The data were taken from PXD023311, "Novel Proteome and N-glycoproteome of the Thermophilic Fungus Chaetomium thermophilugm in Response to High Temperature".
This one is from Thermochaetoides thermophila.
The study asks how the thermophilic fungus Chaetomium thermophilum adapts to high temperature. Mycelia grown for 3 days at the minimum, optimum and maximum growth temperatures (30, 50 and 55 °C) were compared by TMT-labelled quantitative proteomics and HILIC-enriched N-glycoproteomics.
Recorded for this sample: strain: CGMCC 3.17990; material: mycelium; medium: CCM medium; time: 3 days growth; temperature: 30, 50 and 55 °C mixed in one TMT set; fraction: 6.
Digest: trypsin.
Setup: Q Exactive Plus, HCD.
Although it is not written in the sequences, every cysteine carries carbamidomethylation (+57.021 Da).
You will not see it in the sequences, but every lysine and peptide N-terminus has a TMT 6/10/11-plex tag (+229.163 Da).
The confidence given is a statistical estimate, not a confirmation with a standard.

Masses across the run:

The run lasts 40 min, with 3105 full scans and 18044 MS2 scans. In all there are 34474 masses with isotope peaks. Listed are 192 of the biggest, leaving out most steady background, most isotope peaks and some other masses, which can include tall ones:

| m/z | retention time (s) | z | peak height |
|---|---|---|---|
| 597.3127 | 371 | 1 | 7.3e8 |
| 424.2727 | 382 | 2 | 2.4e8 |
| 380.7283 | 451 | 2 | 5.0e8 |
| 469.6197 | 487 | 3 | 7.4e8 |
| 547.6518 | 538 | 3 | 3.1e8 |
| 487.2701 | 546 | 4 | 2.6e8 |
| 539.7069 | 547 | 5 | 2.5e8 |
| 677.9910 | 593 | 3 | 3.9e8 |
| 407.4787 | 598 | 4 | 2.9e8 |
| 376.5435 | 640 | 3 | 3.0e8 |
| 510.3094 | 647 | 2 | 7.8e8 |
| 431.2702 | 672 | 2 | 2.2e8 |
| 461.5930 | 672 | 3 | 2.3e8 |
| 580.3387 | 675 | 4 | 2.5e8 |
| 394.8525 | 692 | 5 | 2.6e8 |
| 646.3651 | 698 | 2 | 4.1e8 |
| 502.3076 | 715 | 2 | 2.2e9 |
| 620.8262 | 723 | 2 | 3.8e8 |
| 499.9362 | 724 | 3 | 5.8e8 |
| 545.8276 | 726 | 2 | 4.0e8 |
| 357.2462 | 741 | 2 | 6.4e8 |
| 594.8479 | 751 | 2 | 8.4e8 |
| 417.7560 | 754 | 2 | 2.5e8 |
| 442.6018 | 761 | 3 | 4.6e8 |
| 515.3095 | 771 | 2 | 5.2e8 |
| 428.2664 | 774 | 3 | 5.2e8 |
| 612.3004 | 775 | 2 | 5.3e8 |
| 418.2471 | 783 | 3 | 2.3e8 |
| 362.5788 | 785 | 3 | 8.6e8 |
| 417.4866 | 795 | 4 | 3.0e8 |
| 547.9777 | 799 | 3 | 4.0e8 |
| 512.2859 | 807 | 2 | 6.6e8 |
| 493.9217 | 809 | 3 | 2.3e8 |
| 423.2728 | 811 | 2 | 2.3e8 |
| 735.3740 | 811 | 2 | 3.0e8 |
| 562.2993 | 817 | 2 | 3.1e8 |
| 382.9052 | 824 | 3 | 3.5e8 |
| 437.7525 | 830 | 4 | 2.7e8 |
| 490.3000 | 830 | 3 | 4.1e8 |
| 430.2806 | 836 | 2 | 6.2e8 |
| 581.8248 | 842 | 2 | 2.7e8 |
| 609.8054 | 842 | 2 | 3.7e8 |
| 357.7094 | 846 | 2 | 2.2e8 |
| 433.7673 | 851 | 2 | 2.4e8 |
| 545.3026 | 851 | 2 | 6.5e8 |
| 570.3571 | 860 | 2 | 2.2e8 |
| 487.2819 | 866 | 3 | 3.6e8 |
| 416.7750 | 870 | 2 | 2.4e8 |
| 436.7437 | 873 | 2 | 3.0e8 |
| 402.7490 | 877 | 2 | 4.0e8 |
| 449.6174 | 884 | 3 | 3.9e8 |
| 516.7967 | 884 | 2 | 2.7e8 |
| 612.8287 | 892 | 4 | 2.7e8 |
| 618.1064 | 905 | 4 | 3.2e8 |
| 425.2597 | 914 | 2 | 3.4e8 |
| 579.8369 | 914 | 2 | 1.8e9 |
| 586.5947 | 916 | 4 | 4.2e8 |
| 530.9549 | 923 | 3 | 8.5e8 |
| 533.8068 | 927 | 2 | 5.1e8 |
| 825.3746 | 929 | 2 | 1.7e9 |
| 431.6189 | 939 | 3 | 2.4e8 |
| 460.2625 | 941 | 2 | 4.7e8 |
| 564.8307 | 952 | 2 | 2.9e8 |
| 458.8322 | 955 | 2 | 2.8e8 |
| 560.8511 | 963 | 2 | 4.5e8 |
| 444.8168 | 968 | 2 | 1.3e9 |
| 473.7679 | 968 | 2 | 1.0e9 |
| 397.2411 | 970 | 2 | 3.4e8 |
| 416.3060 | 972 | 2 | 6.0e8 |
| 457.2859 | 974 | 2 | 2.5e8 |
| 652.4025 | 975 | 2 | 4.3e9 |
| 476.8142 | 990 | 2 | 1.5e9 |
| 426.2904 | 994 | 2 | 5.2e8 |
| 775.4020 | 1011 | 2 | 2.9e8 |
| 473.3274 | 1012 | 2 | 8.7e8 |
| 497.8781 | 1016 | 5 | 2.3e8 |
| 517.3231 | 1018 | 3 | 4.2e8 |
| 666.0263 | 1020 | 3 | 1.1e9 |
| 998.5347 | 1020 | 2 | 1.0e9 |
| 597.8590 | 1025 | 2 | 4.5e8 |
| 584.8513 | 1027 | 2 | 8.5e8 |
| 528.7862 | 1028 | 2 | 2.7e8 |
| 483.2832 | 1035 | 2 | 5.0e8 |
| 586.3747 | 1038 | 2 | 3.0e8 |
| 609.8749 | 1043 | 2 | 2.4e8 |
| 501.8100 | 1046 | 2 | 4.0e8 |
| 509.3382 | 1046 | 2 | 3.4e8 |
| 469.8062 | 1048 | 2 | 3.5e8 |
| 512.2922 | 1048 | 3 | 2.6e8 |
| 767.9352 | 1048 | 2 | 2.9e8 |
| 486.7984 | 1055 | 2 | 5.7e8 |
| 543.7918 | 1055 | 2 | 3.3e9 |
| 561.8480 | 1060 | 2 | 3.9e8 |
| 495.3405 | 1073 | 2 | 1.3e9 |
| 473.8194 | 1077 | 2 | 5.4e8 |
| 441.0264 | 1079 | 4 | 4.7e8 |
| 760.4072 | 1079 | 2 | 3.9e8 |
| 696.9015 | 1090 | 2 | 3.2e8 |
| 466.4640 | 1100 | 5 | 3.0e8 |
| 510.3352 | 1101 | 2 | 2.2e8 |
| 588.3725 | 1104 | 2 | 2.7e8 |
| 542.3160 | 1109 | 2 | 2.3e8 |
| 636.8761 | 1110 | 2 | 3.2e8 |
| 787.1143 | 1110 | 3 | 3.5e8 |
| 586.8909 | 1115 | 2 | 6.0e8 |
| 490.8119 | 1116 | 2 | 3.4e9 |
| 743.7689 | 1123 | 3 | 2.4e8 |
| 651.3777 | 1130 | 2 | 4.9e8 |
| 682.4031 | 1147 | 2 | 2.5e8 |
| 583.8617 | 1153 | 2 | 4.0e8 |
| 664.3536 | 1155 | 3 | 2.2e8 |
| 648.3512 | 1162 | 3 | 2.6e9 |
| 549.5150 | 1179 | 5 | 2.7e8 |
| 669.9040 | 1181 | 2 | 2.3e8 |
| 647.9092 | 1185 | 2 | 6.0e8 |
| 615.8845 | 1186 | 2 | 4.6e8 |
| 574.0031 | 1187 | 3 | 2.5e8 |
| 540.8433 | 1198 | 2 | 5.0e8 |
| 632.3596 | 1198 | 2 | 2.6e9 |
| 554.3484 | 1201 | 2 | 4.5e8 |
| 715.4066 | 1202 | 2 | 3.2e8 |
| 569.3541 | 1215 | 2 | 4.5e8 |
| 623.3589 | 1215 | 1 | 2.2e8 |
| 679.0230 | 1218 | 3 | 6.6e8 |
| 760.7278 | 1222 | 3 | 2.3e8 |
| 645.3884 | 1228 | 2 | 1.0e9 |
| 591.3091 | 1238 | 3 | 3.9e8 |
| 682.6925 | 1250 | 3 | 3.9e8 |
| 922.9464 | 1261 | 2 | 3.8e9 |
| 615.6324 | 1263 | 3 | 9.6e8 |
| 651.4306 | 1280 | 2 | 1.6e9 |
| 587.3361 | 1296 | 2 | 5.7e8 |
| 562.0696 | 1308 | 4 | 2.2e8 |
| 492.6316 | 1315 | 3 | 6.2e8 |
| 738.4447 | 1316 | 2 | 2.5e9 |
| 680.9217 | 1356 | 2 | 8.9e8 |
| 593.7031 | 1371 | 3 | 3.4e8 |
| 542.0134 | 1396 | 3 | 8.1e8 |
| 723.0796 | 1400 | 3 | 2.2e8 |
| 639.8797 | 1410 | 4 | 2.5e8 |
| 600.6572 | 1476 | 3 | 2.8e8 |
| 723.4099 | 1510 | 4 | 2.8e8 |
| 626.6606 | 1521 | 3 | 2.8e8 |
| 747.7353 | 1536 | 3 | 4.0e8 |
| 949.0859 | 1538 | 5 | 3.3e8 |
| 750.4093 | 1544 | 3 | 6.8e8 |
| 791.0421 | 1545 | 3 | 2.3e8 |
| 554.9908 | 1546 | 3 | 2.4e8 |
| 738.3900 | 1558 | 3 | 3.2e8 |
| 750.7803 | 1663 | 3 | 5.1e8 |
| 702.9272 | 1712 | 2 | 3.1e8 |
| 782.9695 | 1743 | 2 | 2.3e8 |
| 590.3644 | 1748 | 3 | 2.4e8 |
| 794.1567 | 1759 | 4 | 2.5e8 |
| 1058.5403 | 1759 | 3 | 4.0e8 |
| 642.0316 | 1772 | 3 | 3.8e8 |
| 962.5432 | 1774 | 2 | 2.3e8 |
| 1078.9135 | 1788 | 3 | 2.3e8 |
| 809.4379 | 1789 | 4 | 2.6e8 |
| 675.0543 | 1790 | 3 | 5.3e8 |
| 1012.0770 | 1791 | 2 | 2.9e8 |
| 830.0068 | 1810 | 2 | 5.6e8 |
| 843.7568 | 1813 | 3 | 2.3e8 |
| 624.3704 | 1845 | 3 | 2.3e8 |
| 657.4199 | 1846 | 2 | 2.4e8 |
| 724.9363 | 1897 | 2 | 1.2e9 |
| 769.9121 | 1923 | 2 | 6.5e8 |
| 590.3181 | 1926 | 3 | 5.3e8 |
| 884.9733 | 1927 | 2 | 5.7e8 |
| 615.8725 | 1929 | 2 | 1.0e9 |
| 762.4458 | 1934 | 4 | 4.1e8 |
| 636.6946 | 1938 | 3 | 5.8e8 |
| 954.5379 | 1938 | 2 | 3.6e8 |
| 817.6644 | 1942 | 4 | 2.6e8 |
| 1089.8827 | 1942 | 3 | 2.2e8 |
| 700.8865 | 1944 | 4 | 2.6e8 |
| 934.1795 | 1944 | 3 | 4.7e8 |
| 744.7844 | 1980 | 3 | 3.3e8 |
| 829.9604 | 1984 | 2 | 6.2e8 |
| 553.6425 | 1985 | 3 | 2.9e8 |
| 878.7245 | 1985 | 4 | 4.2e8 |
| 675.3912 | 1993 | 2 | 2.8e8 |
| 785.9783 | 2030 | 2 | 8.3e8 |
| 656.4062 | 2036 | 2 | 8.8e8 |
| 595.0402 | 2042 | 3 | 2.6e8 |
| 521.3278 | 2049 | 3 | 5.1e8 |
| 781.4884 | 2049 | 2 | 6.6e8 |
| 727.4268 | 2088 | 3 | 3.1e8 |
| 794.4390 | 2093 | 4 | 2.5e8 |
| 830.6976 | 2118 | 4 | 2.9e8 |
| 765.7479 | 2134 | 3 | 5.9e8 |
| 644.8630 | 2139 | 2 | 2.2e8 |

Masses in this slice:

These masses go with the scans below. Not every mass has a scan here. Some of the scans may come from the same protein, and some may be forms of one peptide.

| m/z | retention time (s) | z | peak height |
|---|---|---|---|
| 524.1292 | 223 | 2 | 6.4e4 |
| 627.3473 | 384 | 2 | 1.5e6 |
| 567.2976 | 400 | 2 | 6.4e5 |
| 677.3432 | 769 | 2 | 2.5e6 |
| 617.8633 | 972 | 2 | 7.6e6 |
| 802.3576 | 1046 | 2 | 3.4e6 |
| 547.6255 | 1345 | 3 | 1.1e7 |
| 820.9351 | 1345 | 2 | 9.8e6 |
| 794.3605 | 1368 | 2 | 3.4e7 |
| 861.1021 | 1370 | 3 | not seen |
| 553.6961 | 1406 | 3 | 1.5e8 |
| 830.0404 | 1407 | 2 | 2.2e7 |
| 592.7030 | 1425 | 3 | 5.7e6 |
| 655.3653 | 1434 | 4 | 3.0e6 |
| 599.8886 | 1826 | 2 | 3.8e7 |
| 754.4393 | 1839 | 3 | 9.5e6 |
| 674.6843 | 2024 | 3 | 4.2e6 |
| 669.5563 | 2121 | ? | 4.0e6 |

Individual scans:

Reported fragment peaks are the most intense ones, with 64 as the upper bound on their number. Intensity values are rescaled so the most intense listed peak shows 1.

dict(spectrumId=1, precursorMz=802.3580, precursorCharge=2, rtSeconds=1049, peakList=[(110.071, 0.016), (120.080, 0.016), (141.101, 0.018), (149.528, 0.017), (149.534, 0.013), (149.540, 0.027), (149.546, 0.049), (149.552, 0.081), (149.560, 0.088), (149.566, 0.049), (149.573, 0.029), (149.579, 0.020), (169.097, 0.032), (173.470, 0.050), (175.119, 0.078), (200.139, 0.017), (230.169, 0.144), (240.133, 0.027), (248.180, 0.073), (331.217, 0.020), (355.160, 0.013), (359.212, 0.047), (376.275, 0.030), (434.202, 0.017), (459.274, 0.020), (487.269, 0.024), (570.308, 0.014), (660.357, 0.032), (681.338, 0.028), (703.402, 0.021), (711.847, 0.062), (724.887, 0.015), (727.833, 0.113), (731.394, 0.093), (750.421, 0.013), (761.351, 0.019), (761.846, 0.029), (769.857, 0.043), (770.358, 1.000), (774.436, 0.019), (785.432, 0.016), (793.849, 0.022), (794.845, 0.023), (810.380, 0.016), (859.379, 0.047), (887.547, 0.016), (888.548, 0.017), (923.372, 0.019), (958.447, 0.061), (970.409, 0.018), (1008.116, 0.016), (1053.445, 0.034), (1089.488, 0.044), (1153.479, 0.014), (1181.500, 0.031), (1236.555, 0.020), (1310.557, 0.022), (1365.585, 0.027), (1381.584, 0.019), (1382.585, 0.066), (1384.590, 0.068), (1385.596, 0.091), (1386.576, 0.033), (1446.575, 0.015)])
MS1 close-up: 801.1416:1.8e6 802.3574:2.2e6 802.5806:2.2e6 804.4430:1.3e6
Labelled peaks: 175.119 = y1 +R | 681.338 = y5 | 810.380 = y6 +E | 970.409 = y7 +C | 359.212 = b1 +E | 487.269 = b2 +Q | 923.372 = b5 +M(+15.99)CE | 1153.479 = b7 +VM | 434.202 = y3-NH3 | 1053.445 = y8-CH4SO | 1181.500 = y9-CH4SO | 570.308 = b3-CH4SO | 859.379 = b5-CH4SO | 958.447 = b6-CH4SO | 1089.488 = b7-CH4SO | 1236.555 = b8-CH4SO | 331.217 = a1 | 459.274 = a2 | 770.358 = prec-CH4SO++ | 793.849 = prec-NH3++ | 120.080 = Imm-F | 230.169 = whole tag
Top candidate: EQM(+15.99)CEVMFER, probability 90%
Source protein: Actin-related protein 2 (CTHT_0041870, G0SAD3, Chaetomium thermophilum)

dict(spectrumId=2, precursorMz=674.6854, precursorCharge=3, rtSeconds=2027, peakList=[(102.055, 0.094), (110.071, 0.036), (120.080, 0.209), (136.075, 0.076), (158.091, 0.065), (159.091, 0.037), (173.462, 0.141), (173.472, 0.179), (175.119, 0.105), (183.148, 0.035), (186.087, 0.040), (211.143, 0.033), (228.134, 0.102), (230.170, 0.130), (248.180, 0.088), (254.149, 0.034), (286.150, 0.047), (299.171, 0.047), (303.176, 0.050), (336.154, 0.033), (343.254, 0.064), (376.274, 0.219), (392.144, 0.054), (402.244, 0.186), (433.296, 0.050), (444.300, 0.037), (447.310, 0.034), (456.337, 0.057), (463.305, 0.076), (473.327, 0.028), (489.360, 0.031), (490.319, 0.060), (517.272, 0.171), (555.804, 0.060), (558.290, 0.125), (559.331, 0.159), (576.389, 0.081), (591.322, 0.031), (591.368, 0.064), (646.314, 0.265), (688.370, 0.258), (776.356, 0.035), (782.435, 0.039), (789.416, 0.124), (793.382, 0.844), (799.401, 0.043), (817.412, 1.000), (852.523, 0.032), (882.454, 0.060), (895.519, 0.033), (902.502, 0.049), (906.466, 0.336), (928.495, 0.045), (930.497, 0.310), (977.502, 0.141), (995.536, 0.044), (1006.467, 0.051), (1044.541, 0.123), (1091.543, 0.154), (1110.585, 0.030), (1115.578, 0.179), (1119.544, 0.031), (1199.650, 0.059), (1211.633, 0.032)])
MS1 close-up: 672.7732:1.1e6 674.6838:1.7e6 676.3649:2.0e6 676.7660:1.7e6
Labelled peaks: 175.119 = y1 +R | 303.176 = y2 +Q | 402.244 = y3 +V | 517.272 = y4 +D | 646.314 = y5 +E | 793.382 = y6 +F | 906.466 = y7 +L | 977.502 = y8 +A | 1091.543 = y9 +N | 343.254 = b1 +L | 444.300 = b2 +T | 559.331 = b3 +D | 688.370 = b4 +E | 817.412 = b5 +E | 930.497 = b6 +L | 1044.541 = b7 +N | 1115.578 = b8 +A | 158.091 = y1-NH3 | 286.150 = y2-NH3 | 776.356 = y6-NH3 | 799.401 = b5-H2O | 1211.633 = b9-NH3 | 789.416 = a5 | 902.502 = a6 | 186.087 = int(NA) | 228.134 = int(LN) | 299.171 = int(LNA) | 392.144 = int(FED) | 102.055 = Imm-E | 120.080 = Imm-F | 230.170 = whole tag
Top candidate: LTDEELNALFEDVQR picked at isotope +1, probability 99%
Source protein: Putative microtubule motor protein (CTHT_0062530, G0SE58, Chaetomium thermophilum)

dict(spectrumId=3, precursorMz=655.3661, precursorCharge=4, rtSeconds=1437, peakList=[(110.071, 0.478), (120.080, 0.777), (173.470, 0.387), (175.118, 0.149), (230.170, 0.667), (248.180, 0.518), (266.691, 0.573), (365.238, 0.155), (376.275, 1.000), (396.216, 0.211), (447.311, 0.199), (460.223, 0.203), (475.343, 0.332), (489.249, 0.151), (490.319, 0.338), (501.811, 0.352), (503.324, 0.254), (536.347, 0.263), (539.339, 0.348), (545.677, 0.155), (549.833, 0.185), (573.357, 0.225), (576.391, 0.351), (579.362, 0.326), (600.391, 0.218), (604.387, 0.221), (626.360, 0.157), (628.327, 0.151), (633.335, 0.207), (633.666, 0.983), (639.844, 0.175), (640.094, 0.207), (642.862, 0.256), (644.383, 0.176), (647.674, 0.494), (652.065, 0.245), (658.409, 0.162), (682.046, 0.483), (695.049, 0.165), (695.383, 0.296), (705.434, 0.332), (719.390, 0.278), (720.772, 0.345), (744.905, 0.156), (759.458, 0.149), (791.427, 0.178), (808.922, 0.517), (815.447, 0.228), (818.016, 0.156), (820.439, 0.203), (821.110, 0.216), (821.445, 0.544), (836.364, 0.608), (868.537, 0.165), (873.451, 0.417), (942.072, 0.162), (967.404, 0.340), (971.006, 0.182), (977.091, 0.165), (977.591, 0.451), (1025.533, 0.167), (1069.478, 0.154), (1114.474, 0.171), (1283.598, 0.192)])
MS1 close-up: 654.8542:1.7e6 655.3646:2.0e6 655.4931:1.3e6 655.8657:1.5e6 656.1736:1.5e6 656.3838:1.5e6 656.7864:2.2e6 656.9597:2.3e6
Labelled peaks: 175.118 = y1 +R | 266.691 = y2++ +K | 501.811 = y6++ | 626.360 = b6++ | 808.922 = b9++ +SYD | 230.170 = whole tag
Top candidate: EKLCYVSYDLELDKR, probability 90%
Source protein: Actin-related protein 2 (CTHT_0041870, G0SAD3, Chaetomium thermophilum)

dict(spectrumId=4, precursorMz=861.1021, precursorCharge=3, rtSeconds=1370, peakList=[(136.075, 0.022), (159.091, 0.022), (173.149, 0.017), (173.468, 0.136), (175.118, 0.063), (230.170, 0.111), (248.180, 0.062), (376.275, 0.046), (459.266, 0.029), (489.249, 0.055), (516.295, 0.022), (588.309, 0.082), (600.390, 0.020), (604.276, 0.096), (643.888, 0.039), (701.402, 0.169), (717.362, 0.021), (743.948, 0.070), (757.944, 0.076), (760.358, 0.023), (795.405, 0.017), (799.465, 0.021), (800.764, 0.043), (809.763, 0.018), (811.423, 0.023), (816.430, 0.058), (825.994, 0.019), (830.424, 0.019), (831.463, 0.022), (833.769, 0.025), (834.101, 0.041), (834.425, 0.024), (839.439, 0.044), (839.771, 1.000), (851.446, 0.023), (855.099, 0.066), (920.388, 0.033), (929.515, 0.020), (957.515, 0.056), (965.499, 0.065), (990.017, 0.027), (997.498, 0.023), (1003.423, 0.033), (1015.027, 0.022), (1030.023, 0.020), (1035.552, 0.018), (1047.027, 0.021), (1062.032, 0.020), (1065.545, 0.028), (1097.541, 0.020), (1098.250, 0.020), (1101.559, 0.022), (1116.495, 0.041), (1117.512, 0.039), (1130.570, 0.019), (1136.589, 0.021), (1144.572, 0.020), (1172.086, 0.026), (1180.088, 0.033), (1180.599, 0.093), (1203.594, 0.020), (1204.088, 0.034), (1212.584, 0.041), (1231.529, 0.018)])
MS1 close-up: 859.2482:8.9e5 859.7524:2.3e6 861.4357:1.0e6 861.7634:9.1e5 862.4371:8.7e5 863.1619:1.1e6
Labelled peaks: 175.118 = y1 +R | 459.266 = y5 | 588.309 = y6 +E | 760.358 = y8 +GD | 920.388 = y9 +C | 1047.027 = y17++ | 489.249 = b3 +GSD | 604.276 = b4 +D | 717.362 = b5 +L | 816.430 = b6 +V | 929.515 = b7 +I | 643.888 = b8++ +K | 701.402 = b9++ +D | 757.944 = b10++ +I | 831.463 = b11++ +M(+15.99) | 997.498 = b14++ +CGD | 1097.541 = b16++ +EA | 1204.088 = b19++ +AAA | 1003.423 = y10-CH4SO | 1231.529 = y12-CH4SO | 1015.027 = y17-CH4SO++ | 839.771 = prec-CH4SO+++ | 855.099 = prec-H2O+++ | 230.170 = whole tag
Top candidate: GSDDLVIKDIM(+15.99)CGDEAAAAR, probability 99%
Source protein: Actin-related protein 2 (CTHT_0041870, G0SAD3, Chaetomium thermophilum)

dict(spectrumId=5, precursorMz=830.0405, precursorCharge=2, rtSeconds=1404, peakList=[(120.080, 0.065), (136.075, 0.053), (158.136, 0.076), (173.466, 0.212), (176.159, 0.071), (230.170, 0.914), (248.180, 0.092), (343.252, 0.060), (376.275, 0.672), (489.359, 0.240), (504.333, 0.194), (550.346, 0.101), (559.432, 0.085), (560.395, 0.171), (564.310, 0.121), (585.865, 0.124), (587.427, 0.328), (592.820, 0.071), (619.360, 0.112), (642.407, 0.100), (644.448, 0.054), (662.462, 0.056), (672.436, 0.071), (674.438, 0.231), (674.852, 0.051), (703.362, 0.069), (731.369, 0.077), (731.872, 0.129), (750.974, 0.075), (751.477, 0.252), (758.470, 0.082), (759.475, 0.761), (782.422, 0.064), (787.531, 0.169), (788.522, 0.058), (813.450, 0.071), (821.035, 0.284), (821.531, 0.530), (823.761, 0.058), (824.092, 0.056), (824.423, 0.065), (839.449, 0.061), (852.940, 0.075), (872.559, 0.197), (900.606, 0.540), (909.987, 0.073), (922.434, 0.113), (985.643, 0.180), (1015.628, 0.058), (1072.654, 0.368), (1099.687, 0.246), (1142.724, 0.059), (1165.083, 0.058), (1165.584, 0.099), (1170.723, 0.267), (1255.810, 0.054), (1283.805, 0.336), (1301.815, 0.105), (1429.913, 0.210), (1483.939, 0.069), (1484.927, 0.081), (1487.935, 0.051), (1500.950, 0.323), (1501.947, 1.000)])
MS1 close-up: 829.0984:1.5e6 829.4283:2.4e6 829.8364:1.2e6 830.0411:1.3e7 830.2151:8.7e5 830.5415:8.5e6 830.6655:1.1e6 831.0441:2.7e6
Labelled peaks: 376.275 = y1 +K | 489.359 = y2 +L | 560.395 = y3 +A | 674.438 = y4 +N | 900.606 = y6 +IL | 1015.628 = y7 +D | 1072.654 = y8 +G | 587.427 = b1 +K | 644.448 = b2 +G | 759.475 = b3 +D | 872.559 = b4 +I | 985.643 = b5 +L | 1099.687 = b6 +N | 550.346 = b6++ | 1170.723 = b7 +A | 585.865 = b7++ | 1283.805 = b8 +L | 642.407 = b8++ | 559.432 = a1 | 1142.724 = a7 | 1255.810 = a8 | 821.035 = prec-H2O++ | 821.531 = prec-NH3++ | 230.170 = whole tag
Top candidate: KGDILNALK, probability 99%
Source protein: Glucanase (CTHT_0042000, G0SAE6, Chaetomium thermophilum)

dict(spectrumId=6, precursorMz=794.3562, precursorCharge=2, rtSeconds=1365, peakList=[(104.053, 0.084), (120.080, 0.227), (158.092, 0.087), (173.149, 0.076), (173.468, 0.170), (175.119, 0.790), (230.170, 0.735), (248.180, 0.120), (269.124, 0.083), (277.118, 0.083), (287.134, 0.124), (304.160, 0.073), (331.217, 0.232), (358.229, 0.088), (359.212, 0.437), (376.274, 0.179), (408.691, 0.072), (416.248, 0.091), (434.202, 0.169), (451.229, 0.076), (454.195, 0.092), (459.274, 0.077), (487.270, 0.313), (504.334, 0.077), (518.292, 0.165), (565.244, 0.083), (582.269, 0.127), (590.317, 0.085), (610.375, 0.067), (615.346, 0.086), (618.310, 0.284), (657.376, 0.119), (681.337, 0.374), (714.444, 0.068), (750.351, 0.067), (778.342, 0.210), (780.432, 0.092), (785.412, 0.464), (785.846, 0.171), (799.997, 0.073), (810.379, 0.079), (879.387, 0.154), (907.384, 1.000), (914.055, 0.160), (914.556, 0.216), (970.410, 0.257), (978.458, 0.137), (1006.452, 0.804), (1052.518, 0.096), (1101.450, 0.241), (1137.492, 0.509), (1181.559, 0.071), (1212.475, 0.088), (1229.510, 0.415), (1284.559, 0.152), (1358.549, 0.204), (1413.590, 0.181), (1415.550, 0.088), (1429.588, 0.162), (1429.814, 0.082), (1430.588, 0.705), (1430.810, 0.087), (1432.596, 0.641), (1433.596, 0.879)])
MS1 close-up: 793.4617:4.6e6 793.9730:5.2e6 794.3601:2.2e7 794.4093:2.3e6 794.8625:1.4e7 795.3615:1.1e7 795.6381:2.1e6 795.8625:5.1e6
Relative to scan 1, the neutral mass is about 16.00 Da lighter. The peaks in common include that scan's b1, b2, y1, y5, y6 and y7. Moved by the same mass: scan 1's b5 to 907.384, b7 to 1137.492.
Labelled peaks: 175.119 = y1 +R | 304.160 = y2 +E | 451.229 = y3 +F | 582.269 = y4 +M | 681.337 = y5 +V | 810.379 = y6 +E | 970.410 = y7 +C | 1101.450 = y8 +M | 1229.510 = y9 +Q | 359.212 = b1 +E | 487.270 = b2 +Q | 618.310 = b3 +M | 778.342 = b4 +C | 907.384 = b5 +E | 1006.452 = b6 +V | 1137.492 = b7 +M | 1284.559 = b8 +F | 1413.590 = b9 +E | 158.092 = y1-NH3 | 287.134 = y2-NH3 | 434.202 = y3-NH3 | 565.244 = y4-NH3 | 1212.475 = y9-NH3 | 331.217 = a1 | 459.274 = a2 | 590.317 = a3 | 750.351 = a4 | 879.387 = a5 | 978.458 = a6 | 785.846 = prec-NH3++ | 277.118 = int(FE) | 104.053 = Imm-M | 120.080 = Imm-F | 230.170 = whole tag
Top candidate: EQMCEVMFER, probability 90%
Source protein: Actin-related protein 2 (CTHT_0041870, G0SAD3, Chaetomium thermophilum)

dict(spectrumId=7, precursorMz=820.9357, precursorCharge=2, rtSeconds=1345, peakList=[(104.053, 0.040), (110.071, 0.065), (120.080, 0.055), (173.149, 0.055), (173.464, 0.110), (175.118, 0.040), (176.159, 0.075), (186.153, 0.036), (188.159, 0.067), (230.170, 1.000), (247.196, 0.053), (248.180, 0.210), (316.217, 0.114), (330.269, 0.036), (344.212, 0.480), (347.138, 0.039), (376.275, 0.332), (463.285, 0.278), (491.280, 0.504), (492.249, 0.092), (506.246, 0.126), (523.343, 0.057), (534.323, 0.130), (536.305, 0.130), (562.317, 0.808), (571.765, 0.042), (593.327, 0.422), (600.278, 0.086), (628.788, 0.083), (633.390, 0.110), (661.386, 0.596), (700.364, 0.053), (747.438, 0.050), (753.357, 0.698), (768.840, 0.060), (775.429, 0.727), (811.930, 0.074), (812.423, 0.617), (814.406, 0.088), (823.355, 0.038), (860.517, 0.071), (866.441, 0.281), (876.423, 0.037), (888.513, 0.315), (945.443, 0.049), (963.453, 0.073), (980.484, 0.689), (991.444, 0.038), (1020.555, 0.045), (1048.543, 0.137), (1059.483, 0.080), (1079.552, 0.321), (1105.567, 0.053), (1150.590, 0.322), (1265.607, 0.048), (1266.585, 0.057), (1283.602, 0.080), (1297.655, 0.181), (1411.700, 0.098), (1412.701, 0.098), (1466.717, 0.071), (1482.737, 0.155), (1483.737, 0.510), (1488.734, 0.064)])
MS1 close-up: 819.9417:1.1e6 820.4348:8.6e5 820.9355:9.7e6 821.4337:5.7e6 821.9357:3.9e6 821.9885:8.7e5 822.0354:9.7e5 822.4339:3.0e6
Labelled peaks: 376.275 = y1 +K | 536.305 = y2 +C | 593.327 = y3 +G | 753.357 = y4 +C | 866.441 = y5 +I | 980.484 = y6 +N | 1079.552 = y7 +V | 1150.590 = y8 +A | 1297.655 = y9 +F | 344.212 = b1 +N | 491.280 = b2 +F | 562.317 = b3 +A | 661.386 = b4 +V | 775.429 = b5 +N | 888.513 = b6 +I | 1048.543 = b7 +C | 1105.567 = b8 +G | 963.453 = y6-NH3 | 316.217 = a1 | 463.285 = a2 | 534.323 = a3 | 633.390 = a4 | 747.438 = a5 | 860.517 = a6 | 1020.555 = a7 | 811.930 = prec-H2O++ | 812.423 = prec-NH3++ | 120.080 = Imm-F | 230.170 = whole tag
Top candidate: NFAVNICGCK, probability 99%
Source protein: GMP synthase [glutamine-hydrolyzing] (CTHT_0036600, G0S7K1, Chaetomium thermophilum)

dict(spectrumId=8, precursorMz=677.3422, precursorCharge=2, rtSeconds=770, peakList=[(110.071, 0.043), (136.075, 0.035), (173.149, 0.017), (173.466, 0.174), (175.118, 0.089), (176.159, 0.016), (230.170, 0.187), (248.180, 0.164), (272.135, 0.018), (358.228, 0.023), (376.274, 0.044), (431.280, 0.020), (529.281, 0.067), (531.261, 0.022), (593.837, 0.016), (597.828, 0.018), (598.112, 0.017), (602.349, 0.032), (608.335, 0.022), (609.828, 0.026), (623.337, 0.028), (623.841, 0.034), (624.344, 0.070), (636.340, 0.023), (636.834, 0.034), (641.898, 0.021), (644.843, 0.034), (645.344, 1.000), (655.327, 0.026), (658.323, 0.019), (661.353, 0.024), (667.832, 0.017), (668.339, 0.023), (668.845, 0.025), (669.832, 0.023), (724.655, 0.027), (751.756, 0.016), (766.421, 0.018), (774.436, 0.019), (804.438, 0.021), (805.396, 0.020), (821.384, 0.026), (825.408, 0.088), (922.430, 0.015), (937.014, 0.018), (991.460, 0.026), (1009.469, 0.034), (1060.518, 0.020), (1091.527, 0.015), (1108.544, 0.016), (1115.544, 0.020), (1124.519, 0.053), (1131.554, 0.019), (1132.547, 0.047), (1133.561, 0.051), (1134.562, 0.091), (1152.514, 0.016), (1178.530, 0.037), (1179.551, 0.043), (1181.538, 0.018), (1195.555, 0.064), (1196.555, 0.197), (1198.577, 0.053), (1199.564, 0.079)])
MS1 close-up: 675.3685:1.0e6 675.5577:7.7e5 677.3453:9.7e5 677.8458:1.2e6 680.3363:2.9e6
Labelled peaks: 175.118 = y1 +R | 825.408 = y7 | 529.281 = b3 +PSD | 658.323 = b4 +E | 821.384 = b5 +Y | 922.430 = b6 +T | 1009.469 = b7 +S | 991.460 = b7-H2O | 668.339 = prec-H2O++ | 136.075 = Imm-Y | 230.170 = whole tag | 668.845 = prec-H2O++ M+1
Top candidate: PSDEYTSVAR, probability 90%
Source protein: DUF1754-domain-containing protein (CTHT_0061400, G0SFA9, Chaetomium thermophilum)

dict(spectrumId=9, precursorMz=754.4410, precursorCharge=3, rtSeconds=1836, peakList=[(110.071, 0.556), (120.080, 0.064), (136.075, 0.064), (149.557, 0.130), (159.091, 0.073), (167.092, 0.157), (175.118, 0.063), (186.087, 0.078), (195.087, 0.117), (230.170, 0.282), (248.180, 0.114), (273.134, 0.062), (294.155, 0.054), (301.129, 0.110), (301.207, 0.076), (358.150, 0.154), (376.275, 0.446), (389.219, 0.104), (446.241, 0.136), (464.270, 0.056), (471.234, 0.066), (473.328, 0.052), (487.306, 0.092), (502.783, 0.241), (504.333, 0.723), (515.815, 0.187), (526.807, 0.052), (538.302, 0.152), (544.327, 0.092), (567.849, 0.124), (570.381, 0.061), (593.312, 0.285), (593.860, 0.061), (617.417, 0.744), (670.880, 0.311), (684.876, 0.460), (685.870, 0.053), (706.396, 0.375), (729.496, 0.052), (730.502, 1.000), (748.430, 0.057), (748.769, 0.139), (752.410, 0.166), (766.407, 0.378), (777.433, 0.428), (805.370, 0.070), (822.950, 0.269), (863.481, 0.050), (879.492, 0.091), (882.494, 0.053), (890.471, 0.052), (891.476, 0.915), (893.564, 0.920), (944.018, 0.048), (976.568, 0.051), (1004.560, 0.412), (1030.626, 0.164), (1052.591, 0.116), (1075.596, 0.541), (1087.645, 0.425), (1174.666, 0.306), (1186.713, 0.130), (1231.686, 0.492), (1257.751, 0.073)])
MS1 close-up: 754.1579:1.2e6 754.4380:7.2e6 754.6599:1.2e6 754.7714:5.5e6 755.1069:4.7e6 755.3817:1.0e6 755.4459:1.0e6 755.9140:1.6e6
Labelled peaks: 376.275 = y1 +K | 504.333 = y2 +Q | 617.417 = y3 +I | 730.502 = y4 +L | 893.564 = y5 +Y | 1030.626 = y6 +H | 515.815 = y6++ | 1087.645 = y7 +G | 544.327 = y7++ | 1186.713 = y8 +V | 593.860 = y8++ | 1257.751 = y9 +A | 301.207 = b1 +A | 464.270 = b2 +Y | 593.312 = b3 +E | 706.396 = b4 +I | 777.433 = b5 +A | 891.476 = b6 +N | 1004.560 = b7 +L | 1075.596 = b8 +A | 1174.666 = b9 +V | 1231.686 = b10 +G | 684.876 = b11++ +H | 766.407 = b12++ +Y | 822.950 = b13++ +L | 879.492 = b14++ +I | 487.306 = y2-NH3 | 863.481 = a6 | 976.568 = a7 | 748.430 = prec-H2O+++ | 748.769 = prec-NH3+++ | 167.092 = int(GH-CO) | 186.087 = int(AN) | 195.087 = int(GH) | 273.134 = int(HY-CO) | 294.155 = int(VGH) | 301.129 = int(HY) | 358.150 = int(GHY) | 471.234 = int(GHYL) | 110.071 = Imm-H | 136.075 = Imm-Y | 230.170 = whole tag
Top candidate: AYEIANLAVGHYLIQK, probability 99%
Source protein: Uncharacterized protein (CTHT_0057500, G0SCJ9, Chaetomium thermophilum)

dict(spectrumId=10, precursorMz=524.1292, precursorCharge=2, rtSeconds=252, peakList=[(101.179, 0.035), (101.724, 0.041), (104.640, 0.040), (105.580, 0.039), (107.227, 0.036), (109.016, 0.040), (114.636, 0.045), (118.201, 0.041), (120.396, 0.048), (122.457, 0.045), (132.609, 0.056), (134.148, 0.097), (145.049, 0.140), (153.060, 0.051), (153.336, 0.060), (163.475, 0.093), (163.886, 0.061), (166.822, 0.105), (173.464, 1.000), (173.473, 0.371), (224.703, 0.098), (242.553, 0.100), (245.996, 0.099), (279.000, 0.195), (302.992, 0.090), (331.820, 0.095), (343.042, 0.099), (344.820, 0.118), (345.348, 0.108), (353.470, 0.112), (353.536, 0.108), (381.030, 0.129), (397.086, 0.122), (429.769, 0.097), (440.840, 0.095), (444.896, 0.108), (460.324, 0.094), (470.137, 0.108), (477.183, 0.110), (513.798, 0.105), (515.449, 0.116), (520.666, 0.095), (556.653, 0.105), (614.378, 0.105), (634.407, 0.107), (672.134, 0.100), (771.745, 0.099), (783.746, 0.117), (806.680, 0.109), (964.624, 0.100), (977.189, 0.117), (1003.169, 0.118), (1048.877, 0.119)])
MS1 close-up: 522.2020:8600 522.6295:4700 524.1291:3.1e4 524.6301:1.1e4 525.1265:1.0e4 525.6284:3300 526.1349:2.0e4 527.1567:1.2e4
Labelled peaks: no ion series assigned
Top candidate: unassigned

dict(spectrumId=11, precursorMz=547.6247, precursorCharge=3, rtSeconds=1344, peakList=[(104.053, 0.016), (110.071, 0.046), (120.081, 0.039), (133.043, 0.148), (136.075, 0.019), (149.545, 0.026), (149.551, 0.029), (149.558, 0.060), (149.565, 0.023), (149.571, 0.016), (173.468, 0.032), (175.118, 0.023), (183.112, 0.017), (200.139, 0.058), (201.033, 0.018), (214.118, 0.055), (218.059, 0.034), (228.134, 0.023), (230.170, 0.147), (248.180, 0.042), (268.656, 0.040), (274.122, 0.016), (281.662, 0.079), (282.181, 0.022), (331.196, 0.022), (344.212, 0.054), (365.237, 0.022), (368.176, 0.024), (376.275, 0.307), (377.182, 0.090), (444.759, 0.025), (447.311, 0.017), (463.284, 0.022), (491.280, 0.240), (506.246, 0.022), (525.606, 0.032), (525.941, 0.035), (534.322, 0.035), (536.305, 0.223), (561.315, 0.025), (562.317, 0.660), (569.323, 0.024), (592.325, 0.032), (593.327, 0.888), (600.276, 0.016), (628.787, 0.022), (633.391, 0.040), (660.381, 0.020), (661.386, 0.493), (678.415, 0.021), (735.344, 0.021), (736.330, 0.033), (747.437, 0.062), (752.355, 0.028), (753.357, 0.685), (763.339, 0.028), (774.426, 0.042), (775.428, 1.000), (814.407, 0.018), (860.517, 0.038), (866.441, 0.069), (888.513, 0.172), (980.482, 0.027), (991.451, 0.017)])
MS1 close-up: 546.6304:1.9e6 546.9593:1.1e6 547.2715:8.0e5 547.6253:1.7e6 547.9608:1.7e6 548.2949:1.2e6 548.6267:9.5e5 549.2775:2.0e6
Same neutral mass as scan 7, in a different charge state and at about the same time. The peaks in common include scan 7's b5, b6, y1, y2, y3, y4, y5 and y6.
Labelled peaks: 376.275 = y1 +K | 536.305 = y2 +C | 268.656 = y2++ | 593.327 = y3 +G | 753.357 = y4 +C | 377.182 = y4++ | 866.441 = y5 +I | 980.482 = y6 +N | 344.212 = b1 +N | 491.280 = b2 +F | 562.317 = b3 +A | 661.386 = b4 +V | 775.428 = b5 +N | 888.513 = b6 +I | 735.344 = y4-H2O | 736.330 = y4-NH3 | 463.284 = a2 | 534.322 = a3 | 633.391 = a4 | 747.437 = a5 | 860.517 = a6 | 200.139 = int(NI-CO) | 214.118 = int(VN) | 218.059 = int(CG) | 228.134 = int(NI) | 274.122 = int(IC) | 120.081 = Imm-F | 133.043 = Imm-C(cam) | 230.170 = whole tag
Top candidate: NFAVNICGCK, probability 99%
Source protein: GMP synthase [glutamine-hydrolyzing] (CTHT_0036600, G0S7K1, Chaetomium thermophilum)

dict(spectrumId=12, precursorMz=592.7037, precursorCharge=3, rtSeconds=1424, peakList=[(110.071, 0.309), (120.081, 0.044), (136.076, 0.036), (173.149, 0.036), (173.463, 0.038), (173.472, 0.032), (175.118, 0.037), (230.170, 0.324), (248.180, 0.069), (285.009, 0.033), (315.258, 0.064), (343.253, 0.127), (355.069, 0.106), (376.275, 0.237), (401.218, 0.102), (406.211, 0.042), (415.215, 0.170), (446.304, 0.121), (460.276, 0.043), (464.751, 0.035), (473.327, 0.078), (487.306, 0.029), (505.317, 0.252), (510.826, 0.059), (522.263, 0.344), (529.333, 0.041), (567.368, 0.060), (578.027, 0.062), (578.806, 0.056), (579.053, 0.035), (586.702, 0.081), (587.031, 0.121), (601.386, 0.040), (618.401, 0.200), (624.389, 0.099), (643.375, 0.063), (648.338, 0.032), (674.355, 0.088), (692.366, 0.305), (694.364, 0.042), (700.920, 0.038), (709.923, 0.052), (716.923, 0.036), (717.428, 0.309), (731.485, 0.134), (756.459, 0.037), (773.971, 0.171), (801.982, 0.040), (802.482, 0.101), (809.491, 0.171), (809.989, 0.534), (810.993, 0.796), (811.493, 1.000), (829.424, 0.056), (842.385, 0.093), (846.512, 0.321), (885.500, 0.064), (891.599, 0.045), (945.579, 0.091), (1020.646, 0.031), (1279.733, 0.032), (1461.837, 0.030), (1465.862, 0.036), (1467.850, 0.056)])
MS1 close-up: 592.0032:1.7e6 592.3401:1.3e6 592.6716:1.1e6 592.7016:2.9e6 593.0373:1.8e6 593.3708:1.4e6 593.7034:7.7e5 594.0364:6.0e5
Labelled peaks: 376.275 = y1 +K | 891.599 = y4 +TGK | 446.304 = y4++ | 1020.646 = y5 +E | 510.826 = y5++ | 567.368 = y6++ +L | 624.389 = y7++ +N | 717.428 = y8++ +W | 343.253 = b1 +L | 529.333 = b2 +W | 643.375 = b3 +N | 756.459 = b4 +L | 885.500 = b5 +E | 700.920 = b8++ +TGK | 315.258 = a1 | 586.702 = prec-H2O+++ | 587.031 = prec-NH3+++ | 230.170 = whole tag
Top candidate: LWNLETGKK, probability 99%
Source protein: Uncharacterized protein (CTHT_0071490, G0SFN5, Chaetomium thermophilum)
Looks chimeric with: MVMTHVDLIEK, charge 3, m/z 592.01; its peaks: 460.276 = b2 | 505.317 = y2 | 618.401 = y3 | 692.366 = b4 | 731.485 = y4 | 829.424 = b5 | 846.512 = y5 | 945.579 = y6

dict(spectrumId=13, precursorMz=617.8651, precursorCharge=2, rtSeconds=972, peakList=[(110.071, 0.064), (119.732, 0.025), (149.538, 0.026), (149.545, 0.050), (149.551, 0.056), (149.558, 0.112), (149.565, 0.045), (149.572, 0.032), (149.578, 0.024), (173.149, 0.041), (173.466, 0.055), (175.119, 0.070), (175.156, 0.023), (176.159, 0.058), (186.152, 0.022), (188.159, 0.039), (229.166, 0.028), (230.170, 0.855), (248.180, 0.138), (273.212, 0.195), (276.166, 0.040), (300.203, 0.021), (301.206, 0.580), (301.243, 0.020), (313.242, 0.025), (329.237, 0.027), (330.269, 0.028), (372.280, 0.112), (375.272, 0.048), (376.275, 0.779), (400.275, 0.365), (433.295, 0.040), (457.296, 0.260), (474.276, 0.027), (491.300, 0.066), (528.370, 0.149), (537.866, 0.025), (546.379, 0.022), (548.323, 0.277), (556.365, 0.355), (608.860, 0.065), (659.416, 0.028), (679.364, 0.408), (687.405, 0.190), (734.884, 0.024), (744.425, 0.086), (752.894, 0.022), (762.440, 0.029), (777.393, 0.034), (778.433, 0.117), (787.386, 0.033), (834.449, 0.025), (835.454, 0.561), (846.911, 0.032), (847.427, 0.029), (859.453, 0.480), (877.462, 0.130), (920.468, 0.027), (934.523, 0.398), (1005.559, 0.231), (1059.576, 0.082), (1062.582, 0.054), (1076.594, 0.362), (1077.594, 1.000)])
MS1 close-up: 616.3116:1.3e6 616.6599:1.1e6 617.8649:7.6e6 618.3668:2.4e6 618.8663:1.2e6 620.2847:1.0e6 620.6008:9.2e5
Labelled peaks: 376.275 = y1 +K | 491.300 = y2 +D | 548.323 = y3 +G | 679.364 = y4 +M | 778.433 = y5 +V | 835.454 = y6 +G | 934.523 = y7 +V | 301.206 = b1 +A | 400.275 = b2 +V | 457.296 = b3 +G | 556.365 = b4 +V | 687.405 = b5 +M | 744.425 = b6 +G | 859.453 = b7 +D | 474.276 = y2-NH3 | 273.212 = a1 | 372.280 = a2 | 528.370 = a4 | 608.860 = prec-H2O++ | 230.170 = whole tag
Top candidate: AVGVMGDK, probability 99%
Source protein: GMP synthase [glutamine-hydrolyzing] (CTHT_0036600, G0S7K1, Chaetomium thermophilum)

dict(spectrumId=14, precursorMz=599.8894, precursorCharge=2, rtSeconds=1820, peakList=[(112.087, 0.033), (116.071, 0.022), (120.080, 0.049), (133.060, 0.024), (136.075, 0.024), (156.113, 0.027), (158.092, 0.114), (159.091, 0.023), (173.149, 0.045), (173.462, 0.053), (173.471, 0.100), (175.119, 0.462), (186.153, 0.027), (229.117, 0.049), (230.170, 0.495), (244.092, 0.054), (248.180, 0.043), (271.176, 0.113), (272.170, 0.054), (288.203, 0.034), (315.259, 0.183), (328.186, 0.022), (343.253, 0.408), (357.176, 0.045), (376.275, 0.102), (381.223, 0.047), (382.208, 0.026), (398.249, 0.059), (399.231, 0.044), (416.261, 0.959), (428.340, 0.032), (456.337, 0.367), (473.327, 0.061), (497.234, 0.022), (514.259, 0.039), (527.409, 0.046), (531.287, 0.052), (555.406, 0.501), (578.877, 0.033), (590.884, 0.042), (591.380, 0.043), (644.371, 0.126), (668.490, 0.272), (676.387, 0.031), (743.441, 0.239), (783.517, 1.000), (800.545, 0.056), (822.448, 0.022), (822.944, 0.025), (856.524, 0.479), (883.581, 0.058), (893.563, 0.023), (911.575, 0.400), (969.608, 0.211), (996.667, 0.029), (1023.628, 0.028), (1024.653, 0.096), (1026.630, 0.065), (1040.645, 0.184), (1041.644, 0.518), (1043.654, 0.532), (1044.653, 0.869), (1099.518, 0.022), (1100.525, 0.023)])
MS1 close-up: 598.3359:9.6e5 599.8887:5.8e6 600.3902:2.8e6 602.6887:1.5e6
Labelled peaks: 175.119 = y1 +R | 288.203 = y2 +L | 416.261 = y3 +Q | 531.287 = y4 +D | 644.371 = y5 +L | 743.441 = y6 +V | 856.524 = y7 +L | 343.253 = b1 +L | 456.337 = b2 +L | 555.406 = b3 +V | 668.490 = b4 +L | 783.517 = b5 +D | 911.575 = b6 +Q | 1024.653 = b7 +L | 158.092 = y1-NH3 | 271.176 = y2-NH3 | 398.249 = y3-H2O | 399.231 = y3-NH3 | 514.259 = y4-NH3 | 893.563 = b6-H2O | 315.259 = a1 | 428.340 = a2 | 527.409 = a3 | 883.581 = a6 | 996.667 = a7 | 590.884 = prec-H2O++ | 591.380 = prec-NH3++ | 229.117 = int(LD) | 244.092 = int(DQ) | 328.186 = int(VLD) | 357.176 = int(LDQ) | 112.087 = Imm-R-NH3 | 230.170 = whole tag
Top candidate: LLVLDQLR, probability 99%
Source protein: Methylthioribose-1-phosphate isomerase (MRI1, G0RXR7, Chaetomium thermophilum)

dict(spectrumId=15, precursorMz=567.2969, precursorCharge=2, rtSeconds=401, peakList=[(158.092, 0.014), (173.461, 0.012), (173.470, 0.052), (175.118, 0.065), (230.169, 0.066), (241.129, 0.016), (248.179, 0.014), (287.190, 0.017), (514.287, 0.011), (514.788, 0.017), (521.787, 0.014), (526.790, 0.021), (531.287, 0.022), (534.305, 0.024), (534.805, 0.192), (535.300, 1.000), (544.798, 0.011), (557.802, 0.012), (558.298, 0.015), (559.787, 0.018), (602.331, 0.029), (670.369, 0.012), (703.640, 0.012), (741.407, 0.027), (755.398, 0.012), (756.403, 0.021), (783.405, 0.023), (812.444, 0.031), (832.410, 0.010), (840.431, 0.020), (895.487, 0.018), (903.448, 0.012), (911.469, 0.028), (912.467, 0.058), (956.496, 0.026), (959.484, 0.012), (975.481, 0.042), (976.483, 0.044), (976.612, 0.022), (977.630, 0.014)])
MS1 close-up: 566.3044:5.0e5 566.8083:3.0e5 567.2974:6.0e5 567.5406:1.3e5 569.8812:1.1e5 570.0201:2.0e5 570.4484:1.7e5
Labelled peaks: 175.118 = y1 +R | 287.190 = b1 +G | 670.369 = b6 | 741.407 = b7 +A | 812.444 = b8 +A | 959.484 = b9 +M(+15.99) | 158.092 = y1-NH3 | 783.405 = y9-CH4SO | 895.487 = b9-CH4SO | 535.300 = prec-CH4SO++ | 558.298 = prec-H2O++ | 230.169 = whole tag
Top candidate: GPAGASAAM(+15.99)R, probability 60%
Source protein: Uncharacterized protein (CTHT_0052600, G0SDQ3, Chaetomium thermophilum), if the peptide is right

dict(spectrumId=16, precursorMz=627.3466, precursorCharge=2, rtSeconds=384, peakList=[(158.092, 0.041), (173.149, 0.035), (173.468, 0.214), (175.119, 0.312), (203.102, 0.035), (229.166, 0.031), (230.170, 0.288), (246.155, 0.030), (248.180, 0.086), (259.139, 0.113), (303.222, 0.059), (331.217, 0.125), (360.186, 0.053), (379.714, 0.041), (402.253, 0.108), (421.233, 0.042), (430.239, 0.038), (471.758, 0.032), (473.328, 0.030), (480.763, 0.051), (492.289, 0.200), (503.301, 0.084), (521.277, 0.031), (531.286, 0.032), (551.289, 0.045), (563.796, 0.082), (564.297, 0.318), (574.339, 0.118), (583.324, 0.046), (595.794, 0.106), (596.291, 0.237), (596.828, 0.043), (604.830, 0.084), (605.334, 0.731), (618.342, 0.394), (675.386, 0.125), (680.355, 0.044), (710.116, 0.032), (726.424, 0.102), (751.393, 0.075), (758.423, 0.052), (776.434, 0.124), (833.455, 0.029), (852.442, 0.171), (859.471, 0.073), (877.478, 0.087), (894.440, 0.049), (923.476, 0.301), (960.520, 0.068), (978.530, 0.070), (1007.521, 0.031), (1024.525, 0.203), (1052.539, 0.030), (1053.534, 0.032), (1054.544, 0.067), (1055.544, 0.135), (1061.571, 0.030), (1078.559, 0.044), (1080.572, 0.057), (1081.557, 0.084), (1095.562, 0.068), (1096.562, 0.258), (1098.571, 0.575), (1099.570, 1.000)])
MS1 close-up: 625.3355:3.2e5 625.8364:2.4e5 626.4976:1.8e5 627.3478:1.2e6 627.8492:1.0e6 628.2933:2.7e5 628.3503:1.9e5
Labelled peaks: 175.119 = y1 +R | 680.355 = y6 | 751.393 = y7 +A | 852.442 = y8 +T | 923.476 = y9 +A | 331.217 = b1 +T | 402.253 = b2 +A | 503.301 = b3 +T | 574.339 = b4 +A | 675.386 = b5 +T | 776.434 = b6 +T | 877.478 = b7 +T | 978.530 = b8 +T | 158.092 = y1-NH3 | 259.139 = y2-NH3 | 360.186 = y3-NH3 | 758.423 = b6-H2O | 859.471 = b7-H2O | 960.520 = b8-H2O | 1061.571 = b9-H2O | 303.222 = a1 | 618.342 = prec-H2O++ | 230.170 = whole tag
Top candidate: TATATTTTTR, probability 99%
Source protein: Uncharacterized protein (CTHT_0042920, G0SAN6, Chaetomium thermophilum)

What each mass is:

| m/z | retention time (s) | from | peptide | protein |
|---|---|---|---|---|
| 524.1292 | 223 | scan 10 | no label | - |
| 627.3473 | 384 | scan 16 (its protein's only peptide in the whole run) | TATATTTTTR | Uncharacterized protein (G0SAN6) (rests on one peptide) |
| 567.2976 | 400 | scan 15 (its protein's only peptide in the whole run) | GPAGASAAM(+15.99)R (uncertain) | Uncharacterized protein (G0SDQ3), if the peptide is right (rests on one peptide) |
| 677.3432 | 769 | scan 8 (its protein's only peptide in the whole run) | PSDEYTSVAR | DUF1754-domain-containing protein (G0SFA9) (rests on one peptide) |
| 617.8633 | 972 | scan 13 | AVGVMGDK | GMP synthase [glutamine-hydrolyzing] (G0S7K1) |
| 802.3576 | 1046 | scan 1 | EQM(+15.99)CEVMFER | Actin-related protein 2 (G0SAD3) |
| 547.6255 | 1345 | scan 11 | NFAVNICGCK | GMP synthase [glutamine-hydrolyzing] (G0S7K1) |
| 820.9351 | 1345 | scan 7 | NFAVNICGCK | GMP synthase [glutamine-hydrolyzing] (G0S7K1) |
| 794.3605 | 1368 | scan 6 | EQMCEVMFER | Actin-related protein 2 (G0SAD3) |
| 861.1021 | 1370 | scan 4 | GSDDLVIKDIM(+15.99)CGDEAAAAR | Actin-related protein 2 (G0SAD3) |
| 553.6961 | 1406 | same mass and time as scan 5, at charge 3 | KGDILNALK | Glucanase (G0SAE6) |
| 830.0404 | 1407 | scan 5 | KGDILNALK | Glucanase (G0SAE6) |
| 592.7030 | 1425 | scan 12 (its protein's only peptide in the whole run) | LWNLETGKK | Uncharacterized protein (G0SFN5) (rests on one peptide) |
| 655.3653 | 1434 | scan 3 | EKLCYVSYDLELDKR | Actin-related protein 2 (G0SAD3) |
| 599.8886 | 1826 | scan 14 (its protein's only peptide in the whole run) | LLVLDQLR | MRI1 (rests on one peptide) |
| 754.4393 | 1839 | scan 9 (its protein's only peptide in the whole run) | AYEIANLAVGHYLIQK | Uncharacterized protein (G0SCJ9) (rests on one peptide) |
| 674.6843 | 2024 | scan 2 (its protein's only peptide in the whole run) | LTDEELNALFEDVQR picked at isotope +1 | Putative microtubule motor protein (G0SE58) (rests on one peptide) |
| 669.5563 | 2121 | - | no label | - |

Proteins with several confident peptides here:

- Scans 1, 3, 4 and 6: 3 peptides of Actin-related protein 2 (CTHT_0041870, G0SAD3, Chaetomium thermophilum). These scans cover residues 45-64, 119-128 and 216-230 of its 390 residues.
- Scans 7, 11 and 13: 2 peptides of GMP synthase [glutamine-hydrolyzing] (CTHT_0036600, G0S7K1, Chaetomium thermophilum). These scans cover residues 193-202 and 469-476 of its 538 residues.